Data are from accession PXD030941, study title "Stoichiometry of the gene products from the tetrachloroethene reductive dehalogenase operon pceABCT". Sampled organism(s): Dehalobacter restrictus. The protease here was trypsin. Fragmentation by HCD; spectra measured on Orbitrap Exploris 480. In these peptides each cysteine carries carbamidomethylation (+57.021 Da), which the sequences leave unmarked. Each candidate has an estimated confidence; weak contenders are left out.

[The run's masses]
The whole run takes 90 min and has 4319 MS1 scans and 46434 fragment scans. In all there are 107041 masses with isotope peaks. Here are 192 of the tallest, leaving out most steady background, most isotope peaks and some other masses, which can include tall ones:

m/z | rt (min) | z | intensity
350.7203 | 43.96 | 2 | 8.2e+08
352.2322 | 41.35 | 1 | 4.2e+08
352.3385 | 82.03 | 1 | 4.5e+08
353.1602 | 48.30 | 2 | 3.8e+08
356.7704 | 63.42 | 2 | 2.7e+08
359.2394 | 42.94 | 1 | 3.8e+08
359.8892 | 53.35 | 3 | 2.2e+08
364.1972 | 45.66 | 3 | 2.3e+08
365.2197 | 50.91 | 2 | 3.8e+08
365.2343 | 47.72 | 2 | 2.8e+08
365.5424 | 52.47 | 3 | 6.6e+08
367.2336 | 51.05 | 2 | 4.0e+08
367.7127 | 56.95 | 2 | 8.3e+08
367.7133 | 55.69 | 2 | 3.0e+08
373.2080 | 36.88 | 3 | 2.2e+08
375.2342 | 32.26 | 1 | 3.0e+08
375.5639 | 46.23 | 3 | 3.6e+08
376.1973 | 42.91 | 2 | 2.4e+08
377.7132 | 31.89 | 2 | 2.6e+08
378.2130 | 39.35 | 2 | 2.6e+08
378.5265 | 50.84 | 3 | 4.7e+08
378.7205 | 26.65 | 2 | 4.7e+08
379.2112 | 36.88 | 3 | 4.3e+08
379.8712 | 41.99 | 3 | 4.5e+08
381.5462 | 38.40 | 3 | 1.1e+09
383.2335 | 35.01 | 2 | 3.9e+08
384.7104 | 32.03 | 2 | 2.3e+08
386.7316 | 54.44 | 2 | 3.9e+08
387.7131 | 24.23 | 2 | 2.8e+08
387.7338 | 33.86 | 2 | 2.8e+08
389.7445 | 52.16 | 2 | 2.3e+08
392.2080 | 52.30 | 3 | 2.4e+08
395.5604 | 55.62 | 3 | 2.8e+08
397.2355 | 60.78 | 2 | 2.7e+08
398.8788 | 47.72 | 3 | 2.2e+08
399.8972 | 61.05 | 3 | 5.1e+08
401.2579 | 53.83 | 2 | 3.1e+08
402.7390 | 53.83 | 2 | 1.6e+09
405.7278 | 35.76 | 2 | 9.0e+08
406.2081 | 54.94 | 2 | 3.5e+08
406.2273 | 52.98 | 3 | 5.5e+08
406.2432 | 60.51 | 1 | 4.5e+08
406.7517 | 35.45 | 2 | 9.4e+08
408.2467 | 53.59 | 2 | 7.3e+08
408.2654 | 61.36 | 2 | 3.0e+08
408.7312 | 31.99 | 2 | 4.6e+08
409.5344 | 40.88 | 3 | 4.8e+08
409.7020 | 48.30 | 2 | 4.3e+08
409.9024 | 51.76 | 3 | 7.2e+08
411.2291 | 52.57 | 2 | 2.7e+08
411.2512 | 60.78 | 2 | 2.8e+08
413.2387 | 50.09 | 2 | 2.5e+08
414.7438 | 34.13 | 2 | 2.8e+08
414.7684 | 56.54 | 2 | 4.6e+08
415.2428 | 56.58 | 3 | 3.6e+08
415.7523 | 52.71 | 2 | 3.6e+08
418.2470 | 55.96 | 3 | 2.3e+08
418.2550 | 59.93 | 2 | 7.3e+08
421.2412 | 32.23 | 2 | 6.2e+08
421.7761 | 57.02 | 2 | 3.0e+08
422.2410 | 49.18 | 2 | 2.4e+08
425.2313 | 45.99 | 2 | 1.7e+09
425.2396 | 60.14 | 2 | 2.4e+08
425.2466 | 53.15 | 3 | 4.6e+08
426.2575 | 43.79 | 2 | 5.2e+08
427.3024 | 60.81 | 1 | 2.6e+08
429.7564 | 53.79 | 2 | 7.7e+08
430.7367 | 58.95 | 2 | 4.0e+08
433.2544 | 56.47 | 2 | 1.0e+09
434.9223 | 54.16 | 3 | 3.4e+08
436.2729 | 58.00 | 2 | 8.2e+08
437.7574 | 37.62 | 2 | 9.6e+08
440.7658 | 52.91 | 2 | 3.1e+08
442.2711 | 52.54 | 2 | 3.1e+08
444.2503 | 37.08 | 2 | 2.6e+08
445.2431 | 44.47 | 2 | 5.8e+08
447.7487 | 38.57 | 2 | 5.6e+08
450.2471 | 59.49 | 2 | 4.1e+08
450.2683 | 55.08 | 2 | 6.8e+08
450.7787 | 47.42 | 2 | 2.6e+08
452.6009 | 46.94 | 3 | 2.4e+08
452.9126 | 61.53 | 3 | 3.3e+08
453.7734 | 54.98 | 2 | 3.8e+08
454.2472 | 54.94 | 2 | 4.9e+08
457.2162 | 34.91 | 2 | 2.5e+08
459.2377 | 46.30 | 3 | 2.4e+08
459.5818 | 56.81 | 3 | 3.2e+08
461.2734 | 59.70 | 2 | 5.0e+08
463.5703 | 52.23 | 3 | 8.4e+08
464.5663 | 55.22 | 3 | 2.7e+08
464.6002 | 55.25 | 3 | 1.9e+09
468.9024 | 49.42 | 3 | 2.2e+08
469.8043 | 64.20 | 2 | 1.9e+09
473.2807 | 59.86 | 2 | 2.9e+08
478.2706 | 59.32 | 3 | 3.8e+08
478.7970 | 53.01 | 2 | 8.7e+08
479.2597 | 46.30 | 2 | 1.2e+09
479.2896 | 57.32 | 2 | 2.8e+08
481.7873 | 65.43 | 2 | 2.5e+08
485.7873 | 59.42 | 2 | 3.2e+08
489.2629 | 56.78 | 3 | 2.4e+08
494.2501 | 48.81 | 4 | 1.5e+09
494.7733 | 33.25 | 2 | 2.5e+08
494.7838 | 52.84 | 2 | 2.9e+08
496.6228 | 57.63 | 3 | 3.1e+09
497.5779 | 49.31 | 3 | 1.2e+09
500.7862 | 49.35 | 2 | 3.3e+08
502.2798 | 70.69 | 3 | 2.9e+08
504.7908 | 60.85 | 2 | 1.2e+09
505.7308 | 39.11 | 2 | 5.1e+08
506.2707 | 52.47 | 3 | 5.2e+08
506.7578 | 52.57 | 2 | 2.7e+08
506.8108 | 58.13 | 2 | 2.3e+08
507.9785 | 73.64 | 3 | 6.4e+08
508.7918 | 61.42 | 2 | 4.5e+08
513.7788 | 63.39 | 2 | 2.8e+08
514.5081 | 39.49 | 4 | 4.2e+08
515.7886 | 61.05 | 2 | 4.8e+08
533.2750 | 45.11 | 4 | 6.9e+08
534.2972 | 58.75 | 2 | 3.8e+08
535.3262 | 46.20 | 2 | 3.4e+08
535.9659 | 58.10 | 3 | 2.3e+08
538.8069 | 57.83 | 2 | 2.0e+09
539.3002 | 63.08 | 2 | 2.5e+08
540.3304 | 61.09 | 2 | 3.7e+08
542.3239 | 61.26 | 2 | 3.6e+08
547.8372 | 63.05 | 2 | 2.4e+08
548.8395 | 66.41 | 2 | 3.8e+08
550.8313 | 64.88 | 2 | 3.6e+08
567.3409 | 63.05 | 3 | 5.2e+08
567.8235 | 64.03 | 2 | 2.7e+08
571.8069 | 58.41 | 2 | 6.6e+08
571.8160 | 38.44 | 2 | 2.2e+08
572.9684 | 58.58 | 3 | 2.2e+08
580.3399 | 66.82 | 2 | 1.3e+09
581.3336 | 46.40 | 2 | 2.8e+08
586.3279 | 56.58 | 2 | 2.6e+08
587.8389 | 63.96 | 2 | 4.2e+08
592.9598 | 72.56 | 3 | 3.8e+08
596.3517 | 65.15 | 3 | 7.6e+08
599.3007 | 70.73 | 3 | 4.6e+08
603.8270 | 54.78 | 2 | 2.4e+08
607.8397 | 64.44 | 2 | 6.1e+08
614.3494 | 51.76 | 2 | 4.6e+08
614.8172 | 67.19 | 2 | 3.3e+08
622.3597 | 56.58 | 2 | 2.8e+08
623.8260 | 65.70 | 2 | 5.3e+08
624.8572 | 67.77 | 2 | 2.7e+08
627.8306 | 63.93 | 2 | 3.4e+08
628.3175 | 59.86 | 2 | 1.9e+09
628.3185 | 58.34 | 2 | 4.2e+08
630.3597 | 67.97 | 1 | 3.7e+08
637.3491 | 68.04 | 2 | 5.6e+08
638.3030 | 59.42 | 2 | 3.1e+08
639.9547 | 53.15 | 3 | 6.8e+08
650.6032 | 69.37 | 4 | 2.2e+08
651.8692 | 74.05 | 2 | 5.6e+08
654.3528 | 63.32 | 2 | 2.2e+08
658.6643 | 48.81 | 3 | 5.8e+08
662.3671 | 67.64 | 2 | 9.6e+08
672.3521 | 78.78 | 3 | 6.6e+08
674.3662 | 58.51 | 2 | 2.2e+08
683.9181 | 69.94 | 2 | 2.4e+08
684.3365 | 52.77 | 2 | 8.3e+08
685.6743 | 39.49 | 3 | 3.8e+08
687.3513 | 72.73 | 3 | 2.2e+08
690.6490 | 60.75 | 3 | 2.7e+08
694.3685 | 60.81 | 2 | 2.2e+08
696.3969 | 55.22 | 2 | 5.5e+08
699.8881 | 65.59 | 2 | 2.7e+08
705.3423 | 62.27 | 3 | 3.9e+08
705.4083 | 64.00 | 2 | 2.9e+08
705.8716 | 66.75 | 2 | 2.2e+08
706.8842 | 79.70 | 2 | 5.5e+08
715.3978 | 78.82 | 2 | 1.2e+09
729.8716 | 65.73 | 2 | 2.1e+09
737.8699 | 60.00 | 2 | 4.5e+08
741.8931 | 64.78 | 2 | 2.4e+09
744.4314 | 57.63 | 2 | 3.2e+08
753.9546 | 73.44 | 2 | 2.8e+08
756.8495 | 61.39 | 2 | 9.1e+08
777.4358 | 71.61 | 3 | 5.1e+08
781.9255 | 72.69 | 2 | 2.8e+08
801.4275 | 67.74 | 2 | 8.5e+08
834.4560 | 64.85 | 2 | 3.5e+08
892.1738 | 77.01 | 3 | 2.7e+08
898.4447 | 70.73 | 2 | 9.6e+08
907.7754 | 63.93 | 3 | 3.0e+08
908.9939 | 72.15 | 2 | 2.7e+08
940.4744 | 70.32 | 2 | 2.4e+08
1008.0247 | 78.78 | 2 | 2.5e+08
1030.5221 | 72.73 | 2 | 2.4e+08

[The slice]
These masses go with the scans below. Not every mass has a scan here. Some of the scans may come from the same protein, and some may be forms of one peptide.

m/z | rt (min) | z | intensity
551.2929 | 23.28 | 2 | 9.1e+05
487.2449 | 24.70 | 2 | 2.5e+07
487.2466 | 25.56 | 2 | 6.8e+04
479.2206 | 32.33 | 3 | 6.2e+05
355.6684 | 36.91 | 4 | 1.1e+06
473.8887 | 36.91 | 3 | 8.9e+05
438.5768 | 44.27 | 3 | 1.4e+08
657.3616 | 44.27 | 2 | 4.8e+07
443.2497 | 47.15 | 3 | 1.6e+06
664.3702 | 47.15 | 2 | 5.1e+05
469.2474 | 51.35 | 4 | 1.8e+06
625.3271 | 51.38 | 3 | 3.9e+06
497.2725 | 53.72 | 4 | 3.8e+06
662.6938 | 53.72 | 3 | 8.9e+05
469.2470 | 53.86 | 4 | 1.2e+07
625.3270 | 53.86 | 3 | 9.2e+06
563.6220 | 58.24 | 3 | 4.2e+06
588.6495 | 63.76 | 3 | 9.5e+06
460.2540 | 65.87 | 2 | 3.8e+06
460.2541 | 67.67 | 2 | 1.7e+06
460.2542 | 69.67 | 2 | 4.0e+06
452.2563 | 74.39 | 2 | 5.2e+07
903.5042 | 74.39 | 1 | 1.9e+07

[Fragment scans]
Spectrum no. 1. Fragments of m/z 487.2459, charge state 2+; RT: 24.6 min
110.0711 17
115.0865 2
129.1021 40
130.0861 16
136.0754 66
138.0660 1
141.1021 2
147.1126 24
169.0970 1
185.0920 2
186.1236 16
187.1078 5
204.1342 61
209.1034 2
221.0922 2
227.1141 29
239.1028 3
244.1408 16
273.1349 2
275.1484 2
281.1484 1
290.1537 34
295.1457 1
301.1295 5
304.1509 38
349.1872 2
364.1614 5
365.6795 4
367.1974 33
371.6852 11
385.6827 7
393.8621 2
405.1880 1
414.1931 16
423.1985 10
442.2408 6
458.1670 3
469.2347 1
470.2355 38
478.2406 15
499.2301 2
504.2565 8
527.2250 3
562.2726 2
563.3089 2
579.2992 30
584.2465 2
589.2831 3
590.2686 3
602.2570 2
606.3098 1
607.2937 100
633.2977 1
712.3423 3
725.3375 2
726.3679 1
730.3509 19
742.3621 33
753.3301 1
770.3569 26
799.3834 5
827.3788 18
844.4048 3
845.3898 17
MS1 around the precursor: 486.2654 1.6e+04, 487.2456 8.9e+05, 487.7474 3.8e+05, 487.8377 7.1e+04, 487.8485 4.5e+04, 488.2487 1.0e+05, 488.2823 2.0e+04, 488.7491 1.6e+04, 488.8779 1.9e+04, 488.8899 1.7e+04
Leading candidate: SRPEHYGK - almost certain
Assignments: y1 147.1126, y2 204.1342, y3 367.1974, y4 504.2565, y5 633.2977, y6 730.3509, y6++ 365.6795, b2 244.1408, b4 470.2355, b5 607.2937, b5++ 304.1509, b6 770.3569, b6++ 385.6827, b7 827.3788, b7++ 414.1931, y1-H2O 129.1021, y1-NH3 130.0861, y2-H2O 186.1236, y2-NH3 187.1078, y3-H2O 349.1872, y6-H2O 712.3423, b2-NH3 227.1141, b5-H2O 589.2831, b5-NH3 590.2686, b5-H2O++ 295.1457, b6-NH3 753.3301, b7-H2O++ 405.1880, a4 442.2408, a5 579.2992, a6 742.3621, a7 799.3834, parent-H2O++ 478.2406, YG internal 221.0922, HY-CO internal 273.1349, HY internal 301.1295, PEH internal 364.1614, PEHY internal 527.2250, PEHYG internal 584.2465, imm. H 110.0711, imm. Y 136.0754

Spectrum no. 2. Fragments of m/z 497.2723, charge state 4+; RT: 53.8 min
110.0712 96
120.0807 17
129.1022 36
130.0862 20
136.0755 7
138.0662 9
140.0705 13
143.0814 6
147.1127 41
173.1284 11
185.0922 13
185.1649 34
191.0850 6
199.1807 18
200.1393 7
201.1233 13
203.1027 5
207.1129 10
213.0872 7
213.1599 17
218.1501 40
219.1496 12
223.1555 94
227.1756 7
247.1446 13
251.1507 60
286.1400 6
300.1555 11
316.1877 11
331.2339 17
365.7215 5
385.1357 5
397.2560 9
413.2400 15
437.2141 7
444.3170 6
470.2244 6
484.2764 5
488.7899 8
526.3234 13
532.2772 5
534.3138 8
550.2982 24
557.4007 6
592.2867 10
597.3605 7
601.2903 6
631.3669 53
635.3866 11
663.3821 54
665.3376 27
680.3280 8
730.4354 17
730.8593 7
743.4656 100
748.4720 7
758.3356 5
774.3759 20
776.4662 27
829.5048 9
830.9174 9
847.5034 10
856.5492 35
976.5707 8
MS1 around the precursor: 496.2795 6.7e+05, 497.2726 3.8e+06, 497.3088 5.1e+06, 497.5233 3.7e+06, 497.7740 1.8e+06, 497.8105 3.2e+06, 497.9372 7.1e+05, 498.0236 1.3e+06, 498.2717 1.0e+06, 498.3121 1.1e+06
Leading candidate: IVILSMPMSRPEHYGKK - highly likely
Assignments: y1 147.1127, y11++ 665.3376, y12++ 730.8593, y13++ 774.3759, y14++ 830.9174, b2 213.1599, y1-H2O 129.1022, y1-NH3 130.0862, a2 185.1649, imm. H 110.0712, imm. Y 136.0755
Further peaks fit a co-eluting peptide: HIGELLLAK/2 at m/z 497.31, with y2 218.1501, b2 251.1507, y3 331.2339, b4 437.2141, y4 444.3170, b5 550.2982, y5 557.4007, b6 663.3821, y7 743.4656, b7 776.4662, b8 847.5034, y8 856.5492

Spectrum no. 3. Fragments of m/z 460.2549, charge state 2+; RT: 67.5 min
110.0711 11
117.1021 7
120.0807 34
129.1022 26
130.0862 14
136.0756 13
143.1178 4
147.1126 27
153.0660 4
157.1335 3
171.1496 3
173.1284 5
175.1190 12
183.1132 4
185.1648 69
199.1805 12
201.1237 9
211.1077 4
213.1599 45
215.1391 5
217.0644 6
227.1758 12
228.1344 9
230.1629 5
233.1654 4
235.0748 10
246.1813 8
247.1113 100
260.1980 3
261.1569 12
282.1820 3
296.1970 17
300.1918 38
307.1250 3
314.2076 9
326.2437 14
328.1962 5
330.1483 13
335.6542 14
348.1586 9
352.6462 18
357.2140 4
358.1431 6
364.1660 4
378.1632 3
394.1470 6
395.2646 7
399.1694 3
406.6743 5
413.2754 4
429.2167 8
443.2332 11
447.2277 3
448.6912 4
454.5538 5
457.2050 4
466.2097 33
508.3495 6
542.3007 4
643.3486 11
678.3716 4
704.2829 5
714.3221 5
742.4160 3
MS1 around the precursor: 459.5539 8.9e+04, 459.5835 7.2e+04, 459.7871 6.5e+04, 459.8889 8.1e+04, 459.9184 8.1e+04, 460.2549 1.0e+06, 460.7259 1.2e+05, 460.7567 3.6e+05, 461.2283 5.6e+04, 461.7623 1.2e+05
Leading candidate: IVILSM[Oxidation]PM - highly likely
Assignments: y2 247.1113, y3 394.1470, b2 213.1599, b3 326.2437, y3-CH4SO 330.1483, y6-CH4SO 643.3486, y7-CH4SO 742.4160, b5-H2O 508.3495, a2 185.1648, ILS-H2O internal 296.1970, ILS internal 314.2076, LSM[Oxidation] internal 348.1586, VILS internal 413.2754

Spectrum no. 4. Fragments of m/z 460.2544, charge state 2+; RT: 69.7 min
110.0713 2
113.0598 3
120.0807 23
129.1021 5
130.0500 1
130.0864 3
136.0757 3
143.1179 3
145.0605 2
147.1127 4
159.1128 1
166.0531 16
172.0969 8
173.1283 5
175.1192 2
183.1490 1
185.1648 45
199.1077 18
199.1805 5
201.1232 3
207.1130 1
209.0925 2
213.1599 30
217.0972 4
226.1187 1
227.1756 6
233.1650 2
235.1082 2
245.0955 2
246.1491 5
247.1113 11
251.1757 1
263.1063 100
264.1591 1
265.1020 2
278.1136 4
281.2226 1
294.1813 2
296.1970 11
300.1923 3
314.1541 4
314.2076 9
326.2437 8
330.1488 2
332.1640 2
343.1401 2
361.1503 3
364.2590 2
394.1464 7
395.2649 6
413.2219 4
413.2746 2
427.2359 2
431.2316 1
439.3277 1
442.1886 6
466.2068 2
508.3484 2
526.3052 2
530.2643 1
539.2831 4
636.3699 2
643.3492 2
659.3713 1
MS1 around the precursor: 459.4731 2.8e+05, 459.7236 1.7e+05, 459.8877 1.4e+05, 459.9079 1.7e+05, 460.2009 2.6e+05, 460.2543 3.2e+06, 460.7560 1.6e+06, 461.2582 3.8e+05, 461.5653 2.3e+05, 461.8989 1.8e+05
Same precursor as scan 3, but 2 min later. A modification may sit on another residue here, which would move the fragments between the two sites. The peaks in common include that scan's b2, b3 and y3.
Leading candidate: IVILSMPM[Oxidation] - almost certain
Assignments: y1 166.0531, y2 263.1063, y3 394.1464, b2 213.1599, b3 326.2437, b4 439.3277, y2-CH4SO 199.1077, y2-H2O 245.0955, y3-CH4SO 330.1488, y5-CH4SO 530.2643, y6-CH4SO 643.3492, b5-H2O 508.3484, a2 185.1648, LS-CO internal 173.1283, IL-CO internal 199.1805, LS internal 201.1232, IL internal 227.1756, ILS-H2O internal 296.1970, LSM-H2O internal 314.1541, ILS internal 314.2076, LSM internal 332.1640, VILS internal 413.2746

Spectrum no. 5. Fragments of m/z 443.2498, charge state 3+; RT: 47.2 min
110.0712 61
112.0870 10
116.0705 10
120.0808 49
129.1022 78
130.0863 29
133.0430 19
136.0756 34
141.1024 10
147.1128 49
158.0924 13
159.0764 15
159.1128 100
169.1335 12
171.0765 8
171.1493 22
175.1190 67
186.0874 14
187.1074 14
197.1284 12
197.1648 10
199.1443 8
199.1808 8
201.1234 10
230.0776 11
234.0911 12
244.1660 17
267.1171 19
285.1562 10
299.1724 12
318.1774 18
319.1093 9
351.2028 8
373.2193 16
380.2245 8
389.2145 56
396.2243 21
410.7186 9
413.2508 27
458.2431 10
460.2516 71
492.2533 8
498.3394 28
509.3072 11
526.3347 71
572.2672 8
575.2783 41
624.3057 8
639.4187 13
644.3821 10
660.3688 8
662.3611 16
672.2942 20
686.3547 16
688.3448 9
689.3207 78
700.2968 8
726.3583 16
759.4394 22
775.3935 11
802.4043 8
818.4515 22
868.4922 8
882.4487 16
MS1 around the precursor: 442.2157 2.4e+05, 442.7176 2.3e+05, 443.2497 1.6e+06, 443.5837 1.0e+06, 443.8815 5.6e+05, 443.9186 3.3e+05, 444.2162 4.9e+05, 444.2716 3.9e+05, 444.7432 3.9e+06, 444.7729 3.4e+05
Leading candidate: KVGQILNDAAE[Methyl]R - highly likely
Assignments: y1 175.1190, y2 318.1774, y3 389.2145, y4 460.2516, y5 575.2783, y6 689.3207, y7 802.4043, b4 413.2508, b5 526.3347, b6 639.4187, b8 868.4922, y1-NH3 158.0924, y6-NH3 672.2942, b4-NH3 396.2243, b5-NH3 509.3072, a5 498.3394, VGQ internal 285.1562, GQI internal 299.1724, imm. R-NH3 112.0870

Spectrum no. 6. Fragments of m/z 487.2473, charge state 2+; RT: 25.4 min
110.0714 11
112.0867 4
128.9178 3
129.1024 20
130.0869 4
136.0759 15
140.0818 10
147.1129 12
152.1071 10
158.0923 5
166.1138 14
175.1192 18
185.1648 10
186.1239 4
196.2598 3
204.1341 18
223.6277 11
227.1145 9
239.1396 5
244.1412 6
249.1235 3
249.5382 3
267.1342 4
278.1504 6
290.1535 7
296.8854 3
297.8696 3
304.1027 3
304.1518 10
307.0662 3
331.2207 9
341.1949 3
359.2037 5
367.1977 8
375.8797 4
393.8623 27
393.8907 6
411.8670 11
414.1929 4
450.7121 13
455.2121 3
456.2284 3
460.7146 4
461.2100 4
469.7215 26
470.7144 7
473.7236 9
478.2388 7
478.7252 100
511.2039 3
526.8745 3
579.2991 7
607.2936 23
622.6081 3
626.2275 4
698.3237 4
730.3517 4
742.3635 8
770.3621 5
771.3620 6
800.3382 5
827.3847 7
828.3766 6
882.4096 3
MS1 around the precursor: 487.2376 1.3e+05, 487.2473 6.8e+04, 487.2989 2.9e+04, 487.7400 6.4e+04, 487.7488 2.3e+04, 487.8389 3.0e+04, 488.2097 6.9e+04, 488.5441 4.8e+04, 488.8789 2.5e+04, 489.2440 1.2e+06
Same precursor as scan 1. Shared peaks include scan 1's b5++, b6, b7, b7++, y1, y2, y3 and y6.
Leading candidate: SRPEHYGK - highly likely
Assignments: y1 147.1129, y2 204.1341, y3 367.1977, y6 730.3517, b2 244.1412, b3 341.1949, b5 607.2936, b5++ 304.1518, b6 770.3621, b7 827.3847, b7++ 414.1929, y1-H2O 129.1024, y1-NH3 130.0869, y2-H2O 186.1239, b2-NH3 227.1145, a5 579.2991, a6 742.3635, parent-H2O++ 478.2388, imm. H 110.0714, imm. R-NH3 112.0867, imm. Y 136.0759

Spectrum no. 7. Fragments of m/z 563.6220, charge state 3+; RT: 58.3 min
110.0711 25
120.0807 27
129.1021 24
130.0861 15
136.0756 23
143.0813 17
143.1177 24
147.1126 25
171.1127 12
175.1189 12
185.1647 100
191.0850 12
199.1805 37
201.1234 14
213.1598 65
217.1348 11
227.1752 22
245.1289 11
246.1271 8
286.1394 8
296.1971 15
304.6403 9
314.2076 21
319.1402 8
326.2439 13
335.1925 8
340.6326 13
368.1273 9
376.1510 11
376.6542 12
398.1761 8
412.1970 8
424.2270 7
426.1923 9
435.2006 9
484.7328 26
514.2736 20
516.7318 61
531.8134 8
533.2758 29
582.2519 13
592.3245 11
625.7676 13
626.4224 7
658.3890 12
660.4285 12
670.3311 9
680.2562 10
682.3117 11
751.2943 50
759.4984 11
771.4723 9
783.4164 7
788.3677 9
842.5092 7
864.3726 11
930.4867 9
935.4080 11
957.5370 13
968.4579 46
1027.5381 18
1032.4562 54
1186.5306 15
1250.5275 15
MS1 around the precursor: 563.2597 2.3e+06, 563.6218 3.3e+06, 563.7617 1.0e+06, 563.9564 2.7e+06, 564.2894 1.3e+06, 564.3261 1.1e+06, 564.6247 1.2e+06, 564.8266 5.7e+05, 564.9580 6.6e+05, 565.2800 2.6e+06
Against scan 4, this peptide measures about 769.35 Da heavier. The peaks in common include scan 4's b2 and b3. Moved by the same mass: scan 4's y1 to 935.4080 (y7 here), y2 to 1032.4562 (y8 here).
Leading candidate: IVILSMPM[Oxidation]SRPEHY - almost certain
Assignments: y2 319.1402, y6 788.3677, y7 935.4080, y8 1032.4562, y8++ 516.7318, y9++ 582.2519, y10 1250.5275, y10++ 625.7676, y11++ 682.3117, b2 213.1598, b3 326.2439, y8-CH4SO 968.4579, y8-CH4SO++ 484.7328, y10-CH4SO 1186.5306, a2 185.1647, ILS-H2O internal 296.1971, ILS internal 314.2076, imm. H 110.0711, imm. Y 136.0756

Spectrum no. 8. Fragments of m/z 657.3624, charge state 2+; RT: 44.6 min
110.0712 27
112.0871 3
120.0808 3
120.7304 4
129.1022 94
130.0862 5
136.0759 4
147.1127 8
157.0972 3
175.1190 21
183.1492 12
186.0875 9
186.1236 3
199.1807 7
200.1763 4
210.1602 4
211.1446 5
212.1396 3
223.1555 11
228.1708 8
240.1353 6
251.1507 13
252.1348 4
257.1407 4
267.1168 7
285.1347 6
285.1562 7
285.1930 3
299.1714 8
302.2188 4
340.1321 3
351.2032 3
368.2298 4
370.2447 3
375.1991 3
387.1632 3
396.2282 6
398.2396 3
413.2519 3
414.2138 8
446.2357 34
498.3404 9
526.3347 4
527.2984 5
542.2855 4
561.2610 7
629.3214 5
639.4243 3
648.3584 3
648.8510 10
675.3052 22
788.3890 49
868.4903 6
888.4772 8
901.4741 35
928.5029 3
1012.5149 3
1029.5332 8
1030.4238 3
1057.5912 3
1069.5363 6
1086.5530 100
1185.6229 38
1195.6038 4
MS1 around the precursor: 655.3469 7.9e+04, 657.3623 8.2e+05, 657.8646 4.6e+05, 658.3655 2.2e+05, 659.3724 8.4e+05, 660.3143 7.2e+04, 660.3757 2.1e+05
Compared with scan 5, the neutral mass is about 14.02 Da lighter. Recurring here: that scan's b4, b5, b6, b8 and y1. Moved by the same mass: that scan's y3 to 375.1991, y4 to 446.2357, y5 to 561.2610, y6 to 675.3052, y7 to 788.3890.
Leading candidate: KVGQILNDAAER - almost certain
Assignments: y1 175.1190, y3 375.1991, y4 446.2357, y5 561.2610, y6 675.3052, y7 788.3890, y8 901.4741, y9 1029.5332, y10 1086.5530, y11 1185.6229, b2 228.1708, b3 285.1930, b4 413.2519, b5 526.3347, b6 639.4243, b8 868.4903, y9-NH3 1012.5149, y10-NH3 1069.5363, b2-H2O 210.1602, b2-NH3 211.1446, b4-NH3 396.2282, b7-H2O++ 368.2298, a2 200.1763, a5 498.3404, parent-H2O++ 648.3584, parent-NH3++ 648.8510, VG-CO internal 129.1022, VG internal 157.0972, GQ internal 186.0875, VGQ internal 285.1562, GQI internal 299.1714, VGQI internal 398.2396, imm. R-NH3 112.0871

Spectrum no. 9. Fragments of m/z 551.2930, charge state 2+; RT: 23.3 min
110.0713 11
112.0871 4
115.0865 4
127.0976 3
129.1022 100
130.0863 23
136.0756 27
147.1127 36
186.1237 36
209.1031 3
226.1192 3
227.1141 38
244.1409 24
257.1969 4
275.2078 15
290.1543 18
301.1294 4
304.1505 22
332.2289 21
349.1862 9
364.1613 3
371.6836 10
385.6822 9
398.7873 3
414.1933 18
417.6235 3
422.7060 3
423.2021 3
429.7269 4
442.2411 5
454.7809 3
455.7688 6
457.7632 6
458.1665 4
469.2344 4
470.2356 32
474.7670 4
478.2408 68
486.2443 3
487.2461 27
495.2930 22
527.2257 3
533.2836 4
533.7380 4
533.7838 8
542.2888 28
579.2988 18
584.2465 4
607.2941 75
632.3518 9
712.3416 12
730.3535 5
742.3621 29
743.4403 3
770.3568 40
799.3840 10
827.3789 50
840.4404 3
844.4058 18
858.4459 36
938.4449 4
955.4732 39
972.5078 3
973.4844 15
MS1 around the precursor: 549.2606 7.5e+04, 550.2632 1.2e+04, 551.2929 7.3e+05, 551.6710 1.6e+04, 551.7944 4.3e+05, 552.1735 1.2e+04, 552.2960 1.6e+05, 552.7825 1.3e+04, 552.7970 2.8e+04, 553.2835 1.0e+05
Relative to scan 6, the neutral mass is about 128.09 Da heavier. Shared peaks include that scan's b2, b5, b5++, b6, b7, b7++ and y1. Shifted by that mass: scan 6's y2 to 332.2289 (y3 here), y3 to 495.2930 (y4 here), y6 to 858.4459 (y7 here).
Leading candidate: SRPEHYGKK - almost certain
Assignments: y1 147.1127, y2 275.2078, y3 332.2289, y4 495.2930, y5 632.3518, y7 858.4459, y7++ 429.7269, b2 244.1409, b4 470.2356, b5 607.2941, b5++ 304.1505, b6 770.3568, b6++ 385.6822, b7 827.3789, b7++ 414.1933, b8 955.4732, b8++ 478.2408, y1-H2O 129.1022, y1-NH3 130.0863, y2-H2O 257.1969, y7-H2O 840.4404, b2-NH3 227.1141, b8-NH3 938.4449, b8-H2O++ 469.2344, a4 442.2411, a5 579.2988, a6 742.3621, a7 799.3840, parent-H2O++ 542.2888, GK internal 186.1237, HY internal 301.1294, YGK internal 349.1862, PEH internal 364.1613, HYGK internal 486.2443, PEHY internal 527.2257, PEHYG internal 584.2465, PEHYGK internal 712.3416, imm. H 110.0713, imm. R-NH3 112.0871, imm. Y 136.0756

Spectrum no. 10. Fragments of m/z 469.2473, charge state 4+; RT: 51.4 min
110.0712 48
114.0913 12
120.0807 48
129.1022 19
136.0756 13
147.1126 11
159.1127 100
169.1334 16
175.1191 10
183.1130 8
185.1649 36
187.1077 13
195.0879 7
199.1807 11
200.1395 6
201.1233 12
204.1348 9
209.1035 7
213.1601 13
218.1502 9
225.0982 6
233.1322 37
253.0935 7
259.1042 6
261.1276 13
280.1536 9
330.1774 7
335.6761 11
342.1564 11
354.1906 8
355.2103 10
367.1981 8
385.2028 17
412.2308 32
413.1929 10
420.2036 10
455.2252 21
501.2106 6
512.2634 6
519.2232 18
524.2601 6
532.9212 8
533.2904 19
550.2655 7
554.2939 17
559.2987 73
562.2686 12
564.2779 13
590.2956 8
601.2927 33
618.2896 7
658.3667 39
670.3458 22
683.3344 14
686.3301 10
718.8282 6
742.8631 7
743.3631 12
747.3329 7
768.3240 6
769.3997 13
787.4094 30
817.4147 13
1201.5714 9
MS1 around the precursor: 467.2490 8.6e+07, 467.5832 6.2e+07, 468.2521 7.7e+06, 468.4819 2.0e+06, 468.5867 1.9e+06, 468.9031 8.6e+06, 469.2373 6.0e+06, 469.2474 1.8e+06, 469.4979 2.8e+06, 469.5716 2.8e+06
Compared with scan 6, this peptide measures about 900.48 Da heavier. Shared peaks include that scan's y1, y2 and y3.
Leading candidate: IVILSM[Oxidation]PMSRPEHYGK - highly likely
Assignments: y1 147.1126, y2 204.1348, y3 367.1981, y10 1201.5714, y10++ 601.2927, b2 213.1601, y1-H2O 129.1022, y2-NH3 187.1077, a2 185.1649, imm. H 110.0712, imm. Y 136.0756
Further peaks fit a co-eluting peptide: M[Oxidation]LSGGGVEVFGHAK/3 at m/z 468.90, with y2 218.1502, b2 261.1276, y3 355.2103, y4 412.2308, b6 519.2232, y5 559.2987, b7 618.2896, y6 658.3667, b8 747.3329, y7 787.4094

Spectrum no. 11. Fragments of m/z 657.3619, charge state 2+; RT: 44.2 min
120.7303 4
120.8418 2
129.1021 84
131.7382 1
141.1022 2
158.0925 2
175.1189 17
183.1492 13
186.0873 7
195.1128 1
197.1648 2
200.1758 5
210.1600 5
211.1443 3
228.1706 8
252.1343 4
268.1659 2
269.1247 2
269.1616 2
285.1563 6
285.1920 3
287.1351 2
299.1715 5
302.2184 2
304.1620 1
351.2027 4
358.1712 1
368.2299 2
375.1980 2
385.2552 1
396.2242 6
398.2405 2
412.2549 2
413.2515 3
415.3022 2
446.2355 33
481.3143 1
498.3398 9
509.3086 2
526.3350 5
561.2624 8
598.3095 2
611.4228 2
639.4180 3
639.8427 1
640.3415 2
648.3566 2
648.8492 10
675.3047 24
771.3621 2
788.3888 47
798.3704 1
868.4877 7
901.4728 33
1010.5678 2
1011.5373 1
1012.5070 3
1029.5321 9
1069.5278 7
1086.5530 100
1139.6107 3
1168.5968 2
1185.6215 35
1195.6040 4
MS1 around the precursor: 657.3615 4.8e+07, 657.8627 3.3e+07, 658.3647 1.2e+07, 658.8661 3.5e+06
Same precursor as scan 8 and at about the same time. Recurring here: scan 8's y4, y5, y6, y7, y8, y9, y10 and y11.
Leading candidate: KVGQILNDAAER - almost certain
Assignments: y1 175.1189, y2 304.1620, y3 375.1980, y4 446.2355, y5 561.2624, y6 675.3047, y7 788.3888, y8 901.4728, y9 1029.5321, y10 1086.5530, y11 1185.6215, b2 228.1706, b3 285.1920, b4 413.2515, b5 526.3350, b6 639.4180, b8 868.4877, b10 1010.5678, b11 1139.6107, y1-NH3 158.0925, y2-NH3 287.1351, y3-NH3 358.1712, y7-NH3 771.3621, y9-NH3 1012.5070, y10-NH3 1069.5278, y11-NH3 1168.5968, b2-H2O 210.1600, b2-NH3 211.1443, b3-NH3 268.1659, b4-NH3 396.2242, b5-NH3 509.3086, b7-H2O++ 368.2299, a2 200.1758, a4 385.2552, a5 498.3398, a6 611.4228, parent-H2O++ 648.3566, parent-NH3++ 648.8492, GQ internal 186.0873, VGQ internal 285.1563, GQI internal 299.1715, VGQI internal 398.2405, GQIL internal 412.2549

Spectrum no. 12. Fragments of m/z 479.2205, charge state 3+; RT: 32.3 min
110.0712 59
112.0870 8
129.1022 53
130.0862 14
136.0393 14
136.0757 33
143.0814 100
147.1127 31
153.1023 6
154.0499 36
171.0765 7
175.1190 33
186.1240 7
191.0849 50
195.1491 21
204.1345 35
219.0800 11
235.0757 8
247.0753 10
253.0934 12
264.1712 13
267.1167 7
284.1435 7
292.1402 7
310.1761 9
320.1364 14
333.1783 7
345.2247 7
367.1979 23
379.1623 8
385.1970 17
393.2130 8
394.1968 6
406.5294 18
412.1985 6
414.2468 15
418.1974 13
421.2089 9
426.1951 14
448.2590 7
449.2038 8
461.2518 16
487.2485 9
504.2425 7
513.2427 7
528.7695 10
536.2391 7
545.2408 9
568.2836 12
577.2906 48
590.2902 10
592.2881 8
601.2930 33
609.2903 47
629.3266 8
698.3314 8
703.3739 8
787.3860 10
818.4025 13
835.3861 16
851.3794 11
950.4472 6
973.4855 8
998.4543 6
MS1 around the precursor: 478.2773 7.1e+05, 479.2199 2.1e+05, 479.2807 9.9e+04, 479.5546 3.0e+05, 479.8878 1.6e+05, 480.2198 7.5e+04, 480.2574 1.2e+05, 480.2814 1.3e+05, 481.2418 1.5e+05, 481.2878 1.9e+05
Against scan 10, the neutral mass is about 438.32 Da lighter. Recurring here: scan 10's y1, y2 and y3.
Leading candidate: SMPM[Oxidation]SRPEHYGK - more likely than not or SM[Oxidation]PMSRPEHYGK - less likely
Same sequence; the site is what is uncertain.
Assignments for the first candidate: y1 147.1127, y2 204.1345, y3 367.1979, y8 973.4855, y8++ 487.2485, y10++ 609.2903, y10+++ 406.5294, b2 219.0800, y1-H2O 129.1022, y1-NH3 130.0862, y2-H2O 186.1240, y10-CH4SO++ 577.2906, a2 191.0849, imm. H 110.0712, imm. R-NH3 112.0870, imm. Y 136.0757

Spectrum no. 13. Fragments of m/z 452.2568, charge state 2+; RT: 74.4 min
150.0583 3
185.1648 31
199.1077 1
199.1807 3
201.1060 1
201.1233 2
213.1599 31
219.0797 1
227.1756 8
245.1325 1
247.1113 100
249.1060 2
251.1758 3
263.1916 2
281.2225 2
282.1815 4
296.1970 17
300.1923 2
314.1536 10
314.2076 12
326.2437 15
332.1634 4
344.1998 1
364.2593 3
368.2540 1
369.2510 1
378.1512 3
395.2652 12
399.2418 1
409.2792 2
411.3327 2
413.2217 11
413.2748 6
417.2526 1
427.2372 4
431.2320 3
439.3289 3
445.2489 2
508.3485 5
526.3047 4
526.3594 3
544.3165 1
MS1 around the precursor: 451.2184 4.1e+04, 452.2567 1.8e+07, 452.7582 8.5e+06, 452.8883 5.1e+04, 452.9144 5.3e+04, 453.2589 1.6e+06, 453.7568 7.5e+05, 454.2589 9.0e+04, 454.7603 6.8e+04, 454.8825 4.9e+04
Compared with scan 4, the neutral mass is about 16.00 Da lighter. Recurring here: that scan's b2, b3 and b4. Shifted by that mass: that scan's y1 to 150.0583, y2 to 247.1113, y3 to 378.1512.
Leading candidate: IVILSMPM - almost certain
Assignments: y1 150.0583, y2 247.1113, y3 378.1512, b2 213.1599, b3 326.2437, b4 439.3289, b5 526.3594, b5-H2O 508.3485, a2 185.1648, a4 411.3327, IL-CO internal 199.1807, LS internal 201.1233, SM internal 219.0797, IL internal 227.1756, ILS-H2O internal 296.1970, LSM-H2O internal 314.1536, ILS internal 314.2076, LSM internal 332.1634, VILS internal 413.2748, ILSM internal 445.2489

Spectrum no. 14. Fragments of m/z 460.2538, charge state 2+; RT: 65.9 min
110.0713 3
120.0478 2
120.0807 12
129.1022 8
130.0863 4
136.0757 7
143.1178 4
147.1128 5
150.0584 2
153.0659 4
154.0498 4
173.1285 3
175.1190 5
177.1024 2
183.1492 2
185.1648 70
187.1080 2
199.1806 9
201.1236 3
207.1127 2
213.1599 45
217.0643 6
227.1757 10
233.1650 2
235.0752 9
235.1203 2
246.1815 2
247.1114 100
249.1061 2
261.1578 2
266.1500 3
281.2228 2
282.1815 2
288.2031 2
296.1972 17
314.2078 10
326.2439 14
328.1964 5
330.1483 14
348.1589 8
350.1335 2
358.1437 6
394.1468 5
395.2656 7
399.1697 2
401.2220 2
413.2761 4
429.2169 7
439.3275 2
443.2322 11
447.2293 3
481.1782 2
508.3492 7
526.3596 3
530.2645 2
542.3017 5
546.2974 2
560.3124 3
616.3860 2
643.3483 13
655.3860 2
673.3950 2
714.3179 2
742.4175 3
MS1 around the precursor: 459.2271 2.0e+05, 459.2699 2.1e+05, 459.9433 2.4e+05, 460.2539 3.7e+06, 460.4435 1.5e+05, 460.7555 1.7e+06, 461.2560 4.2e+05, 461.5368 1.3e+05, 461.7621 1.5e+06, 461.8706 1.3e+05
Same precursor as scan 4, but 4 min earlier. A modification may sit on another residue here, which would move the fragments between the two sites. Recurring here: scan 4's b2, b3, b4 and y3.
Leading candidate: IVILSM[Oxidation]PM - almost certain
Assignments: y1 150.0584, y2 247.1114, y3 394.1468, y4 481.1782, b2 213.1599, b3 326.2439, b4 439.3275, b5 526.3596, b6 673.3950, y3-CH4SO 330.1483, y5-CH4SO 530.2645, y6-CH4SO 643.3483, y7-CH4SO 742.4175, b5-H2O 508.3492, b6-H2O 655.3860, a2 185.1648, LS-CO internal 173.1285, IL-CO internal 199.1806, LS internal 201.1236, SM[Oxidation]-H2O internal 217.0643, IL internal 227.1757, SM[Oxidation] internal 235.0752, ILS-H2O internal 296.1972, ILS internal 314.2078, LSM[Oxidation] internal 348.1589, VILS internal 413.2761

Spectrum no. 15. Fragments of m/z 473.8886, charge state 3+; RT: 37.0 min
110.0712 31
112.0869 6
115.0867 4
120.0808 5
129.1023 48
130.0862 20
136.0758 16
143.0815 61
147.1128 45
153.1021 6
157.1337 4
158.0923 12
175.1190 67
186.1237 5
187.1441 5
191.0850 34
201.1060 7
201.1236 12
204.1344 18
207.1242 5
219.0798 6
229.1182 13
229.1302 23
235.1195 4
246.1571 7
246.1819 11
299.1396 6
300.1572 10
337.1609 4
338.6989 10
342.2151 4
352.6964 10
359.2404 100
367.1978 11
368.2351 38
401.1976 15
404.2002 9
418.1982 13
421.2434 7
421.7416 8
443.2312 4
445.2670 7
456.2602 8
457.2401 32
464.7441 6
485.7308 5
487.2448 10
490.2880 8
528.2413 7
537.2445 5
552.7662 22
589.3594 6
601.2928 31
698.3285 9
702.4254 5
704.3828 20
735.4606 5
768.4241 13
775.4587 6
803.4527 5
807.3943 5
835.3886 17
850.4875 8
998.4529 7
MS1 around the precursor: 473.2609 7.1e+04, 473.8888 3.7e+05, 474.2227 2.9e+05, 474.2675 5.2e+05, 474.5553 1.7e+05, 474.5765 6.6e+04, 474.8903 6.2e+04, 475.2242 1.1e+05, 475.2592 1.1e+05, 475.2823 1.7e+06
Relative to scan 6, the neutral mass is about 446.16 Da heavier. The peaks in common include that scan's y1, y2 and y3.
Leading candidate: SMPMSRPEHYGK - almost certain
Assignments: y1 147.1128, y2 204.1344, y3 367.1978, y8++ 487.2448, y9++ 552.7662, y10++ 601.2928, y10+++ 401.1976, b2 219.0798, y1-H2O 129.1023, y1-NH3 130.0862, y2-H2O 186.1237, a2 191.0850, PMSRPE internal 698.3285, imm. H 110.0712, imm. R-NH3 112.0869, imm. Y 136.0758

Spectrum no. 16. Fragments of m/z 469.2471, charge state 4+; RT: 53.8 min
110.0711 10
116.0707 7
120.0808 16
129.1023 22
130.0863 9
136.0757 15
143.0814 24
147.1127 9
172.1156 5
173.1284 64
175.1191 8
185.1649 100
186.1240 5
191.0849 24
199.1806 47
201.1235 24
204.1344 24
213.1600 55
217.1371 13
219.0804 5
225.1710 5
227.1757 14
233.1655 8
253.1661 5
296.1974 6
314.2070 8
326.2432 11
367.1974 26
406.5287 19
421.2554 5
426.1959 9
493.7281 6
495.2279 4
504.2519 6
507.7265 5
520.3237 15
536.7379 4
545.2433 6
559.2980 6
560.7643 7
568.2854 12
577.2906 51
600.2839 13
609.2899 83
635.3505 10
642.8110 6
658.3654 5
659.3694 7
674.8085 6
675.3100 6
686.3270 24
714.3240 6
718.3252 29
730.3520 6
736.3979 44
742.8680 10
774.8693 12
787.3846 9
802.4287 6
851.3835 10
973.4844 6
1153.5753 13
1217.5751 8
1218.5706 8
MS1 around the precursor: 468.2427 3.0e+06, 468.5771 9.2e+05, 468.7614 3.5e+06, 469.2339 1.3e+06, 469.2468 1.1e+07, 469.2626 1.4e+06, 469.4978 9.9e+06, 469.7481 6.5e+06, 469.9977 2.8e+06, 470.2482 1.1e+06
Same precursor as scan 10, but 2 min later. A modification may sit on another residue here, which would move the fragments between the two sites. Recurring here: scan 10's b2, y1, y2 and y3.
Leading candidate: IVILSMPM[Oxidation]SRPEHYGK - almost certain
Assignments: y1 147.1127, y2 204.1344, y3 367.1974, y4 504.2519, y6 730.3520, y8 973.4844, y9++ 560.7643, y10 1217.5751, y10++ 609.2899, y10+++ 406.5287, y11++ 674.8085, y12++ 718.3252, y13++ 774.8693, b2 213.1600, b3 326.2432, y1-H2O 129.1023, y1-NH3 130.0863, y2-H2O 186.1240, y10-CH4SO 1153.5753, y10-CH4SO++ 577.2906, y10-H2O++ 600.2839, y11-CH4SO++ 642.8110, y12-CH4SO++ 686.3270, y13-CH4SO++ 742.8680, a2 185.1649, LS-CO internal 173.1284, SM-CO internal 191.0849, IL-CO internal 199.1806, LS internal 201.1235, SM internal 219.0804, IL internal 227.1757, ILS-H2O internal 296.1974, ILS internal 314.2070, PM[Oxidation]SRPE internal 714.3240, imm. H 110.0711, imm. Y 136.0757, y11++ isotope 675.3100, y10 isotope 1218.5706

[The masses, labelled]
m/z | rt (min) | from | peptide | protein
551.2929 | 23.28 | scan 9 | SRPEHYGKK | AMMECR1 domain-containing protein (Q6EXA5)
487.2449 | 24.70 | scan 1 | SRPEHYGK | AMMECR1 domain-containing protein (Q6EXA5)
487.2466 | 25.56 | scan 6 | SRPEHYGK | AMMECR1 domain-containing protein (Q6EXA5)
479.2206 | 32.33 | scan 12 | SMPM[Oxidation]SRPEHYGK (uncertain) | AMMECR1 domain-containing protein (Q6EXA5), if the peptide is right
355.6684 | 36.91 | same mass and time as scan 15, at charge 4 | SMPMSRPEHYGK | AMMECR1 domain-containing protein (Q6EXA5)
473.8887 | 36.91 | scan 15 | SMPMSRPEHYGK | AMMECR1 domain-containing protein (Q6EXA5)
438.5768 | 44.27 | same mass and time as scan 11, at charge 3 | KVGQILNDAAER | AMMECR1 domain-containing protein (Q6EXA5)
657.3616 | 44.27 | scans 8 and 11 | KVGQILNDAAER | AMMECR1 domain-containing protein (Q6EXA5)
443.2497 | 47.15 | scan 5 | KVGQILNDAAE[Methyl]R | AMMECR1 domain-containing protein (Q6EXA5)
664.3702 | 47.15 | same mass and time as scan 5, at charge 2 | KVGQILNDAAE[Methyl]R | AMMECR1 domain-containing protein (Q6EXA5)
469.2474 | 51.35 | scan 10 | IVILSM[Oxidation]PMSRPEHYGK | AMMECR1 domain-containing protein (Q6EXA5)
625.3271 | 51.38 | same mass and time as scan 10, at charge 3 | IVILSM[Oxidation]PMSRPEHYGK | AMMECR1 domain-containing protein (Q6EXA5)
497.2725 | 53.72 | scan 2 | IVILSMPMSRPEHYGKK | AMMECR1 domain-containing protein (Q6EXA5)
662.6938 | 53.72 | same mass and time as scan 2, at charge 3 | IVILSMPMSRPEHYGKK | AMMECR1 domain-containing protein (Q6EXA5)
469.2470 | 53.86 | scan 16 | IVILSMPM[Oxidation]SRPEHYGK | AMMECR1 domain-containing protein (Q6EXA5)
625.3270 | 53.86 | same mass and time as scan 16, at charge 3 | IVILSMPM[Oxidation]SRPEHYGK | AMMECR1 domain-containing protein (Q6EXA5)
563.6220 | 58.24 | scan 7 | IVILSMPM[Oxidation]SRPEHY | AMMECR1 domain-containing protein (Q6EXA5)
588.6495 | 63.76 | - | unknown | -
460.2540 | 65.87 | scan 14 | IVILSM[Oxidation]PM | AMMECR1 domain-containing protein (Q6EXA5)
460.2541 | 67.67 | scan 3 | IVILSM[Oxidation]PM | AMMECR1 domain-containing protein (Q6EXA5)
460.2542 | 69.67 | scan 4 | IVILSMPM[Oxidation] | AMMECR1 domain-containing protein (Q6EXA5)
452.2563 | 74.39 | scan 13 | IVILSMPM | AMMECR1 domain-containing protein (Q6EXA5)
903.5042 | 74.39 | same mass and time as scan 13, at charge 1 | IVILSMPM | AMMECR1 domain-containing protein (Q6EXA5)

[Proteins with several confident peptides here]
- Scans 1, 2, 3, 4, 5, 6, 7, 8, 9, 10, 11, 13, 14, 15 and 16: 8 peptides of AMMECR1 domain-containing protein (Q6EXA5). These scans cover residues 131-158 of its 420 residues. Scan 12 may belong here too.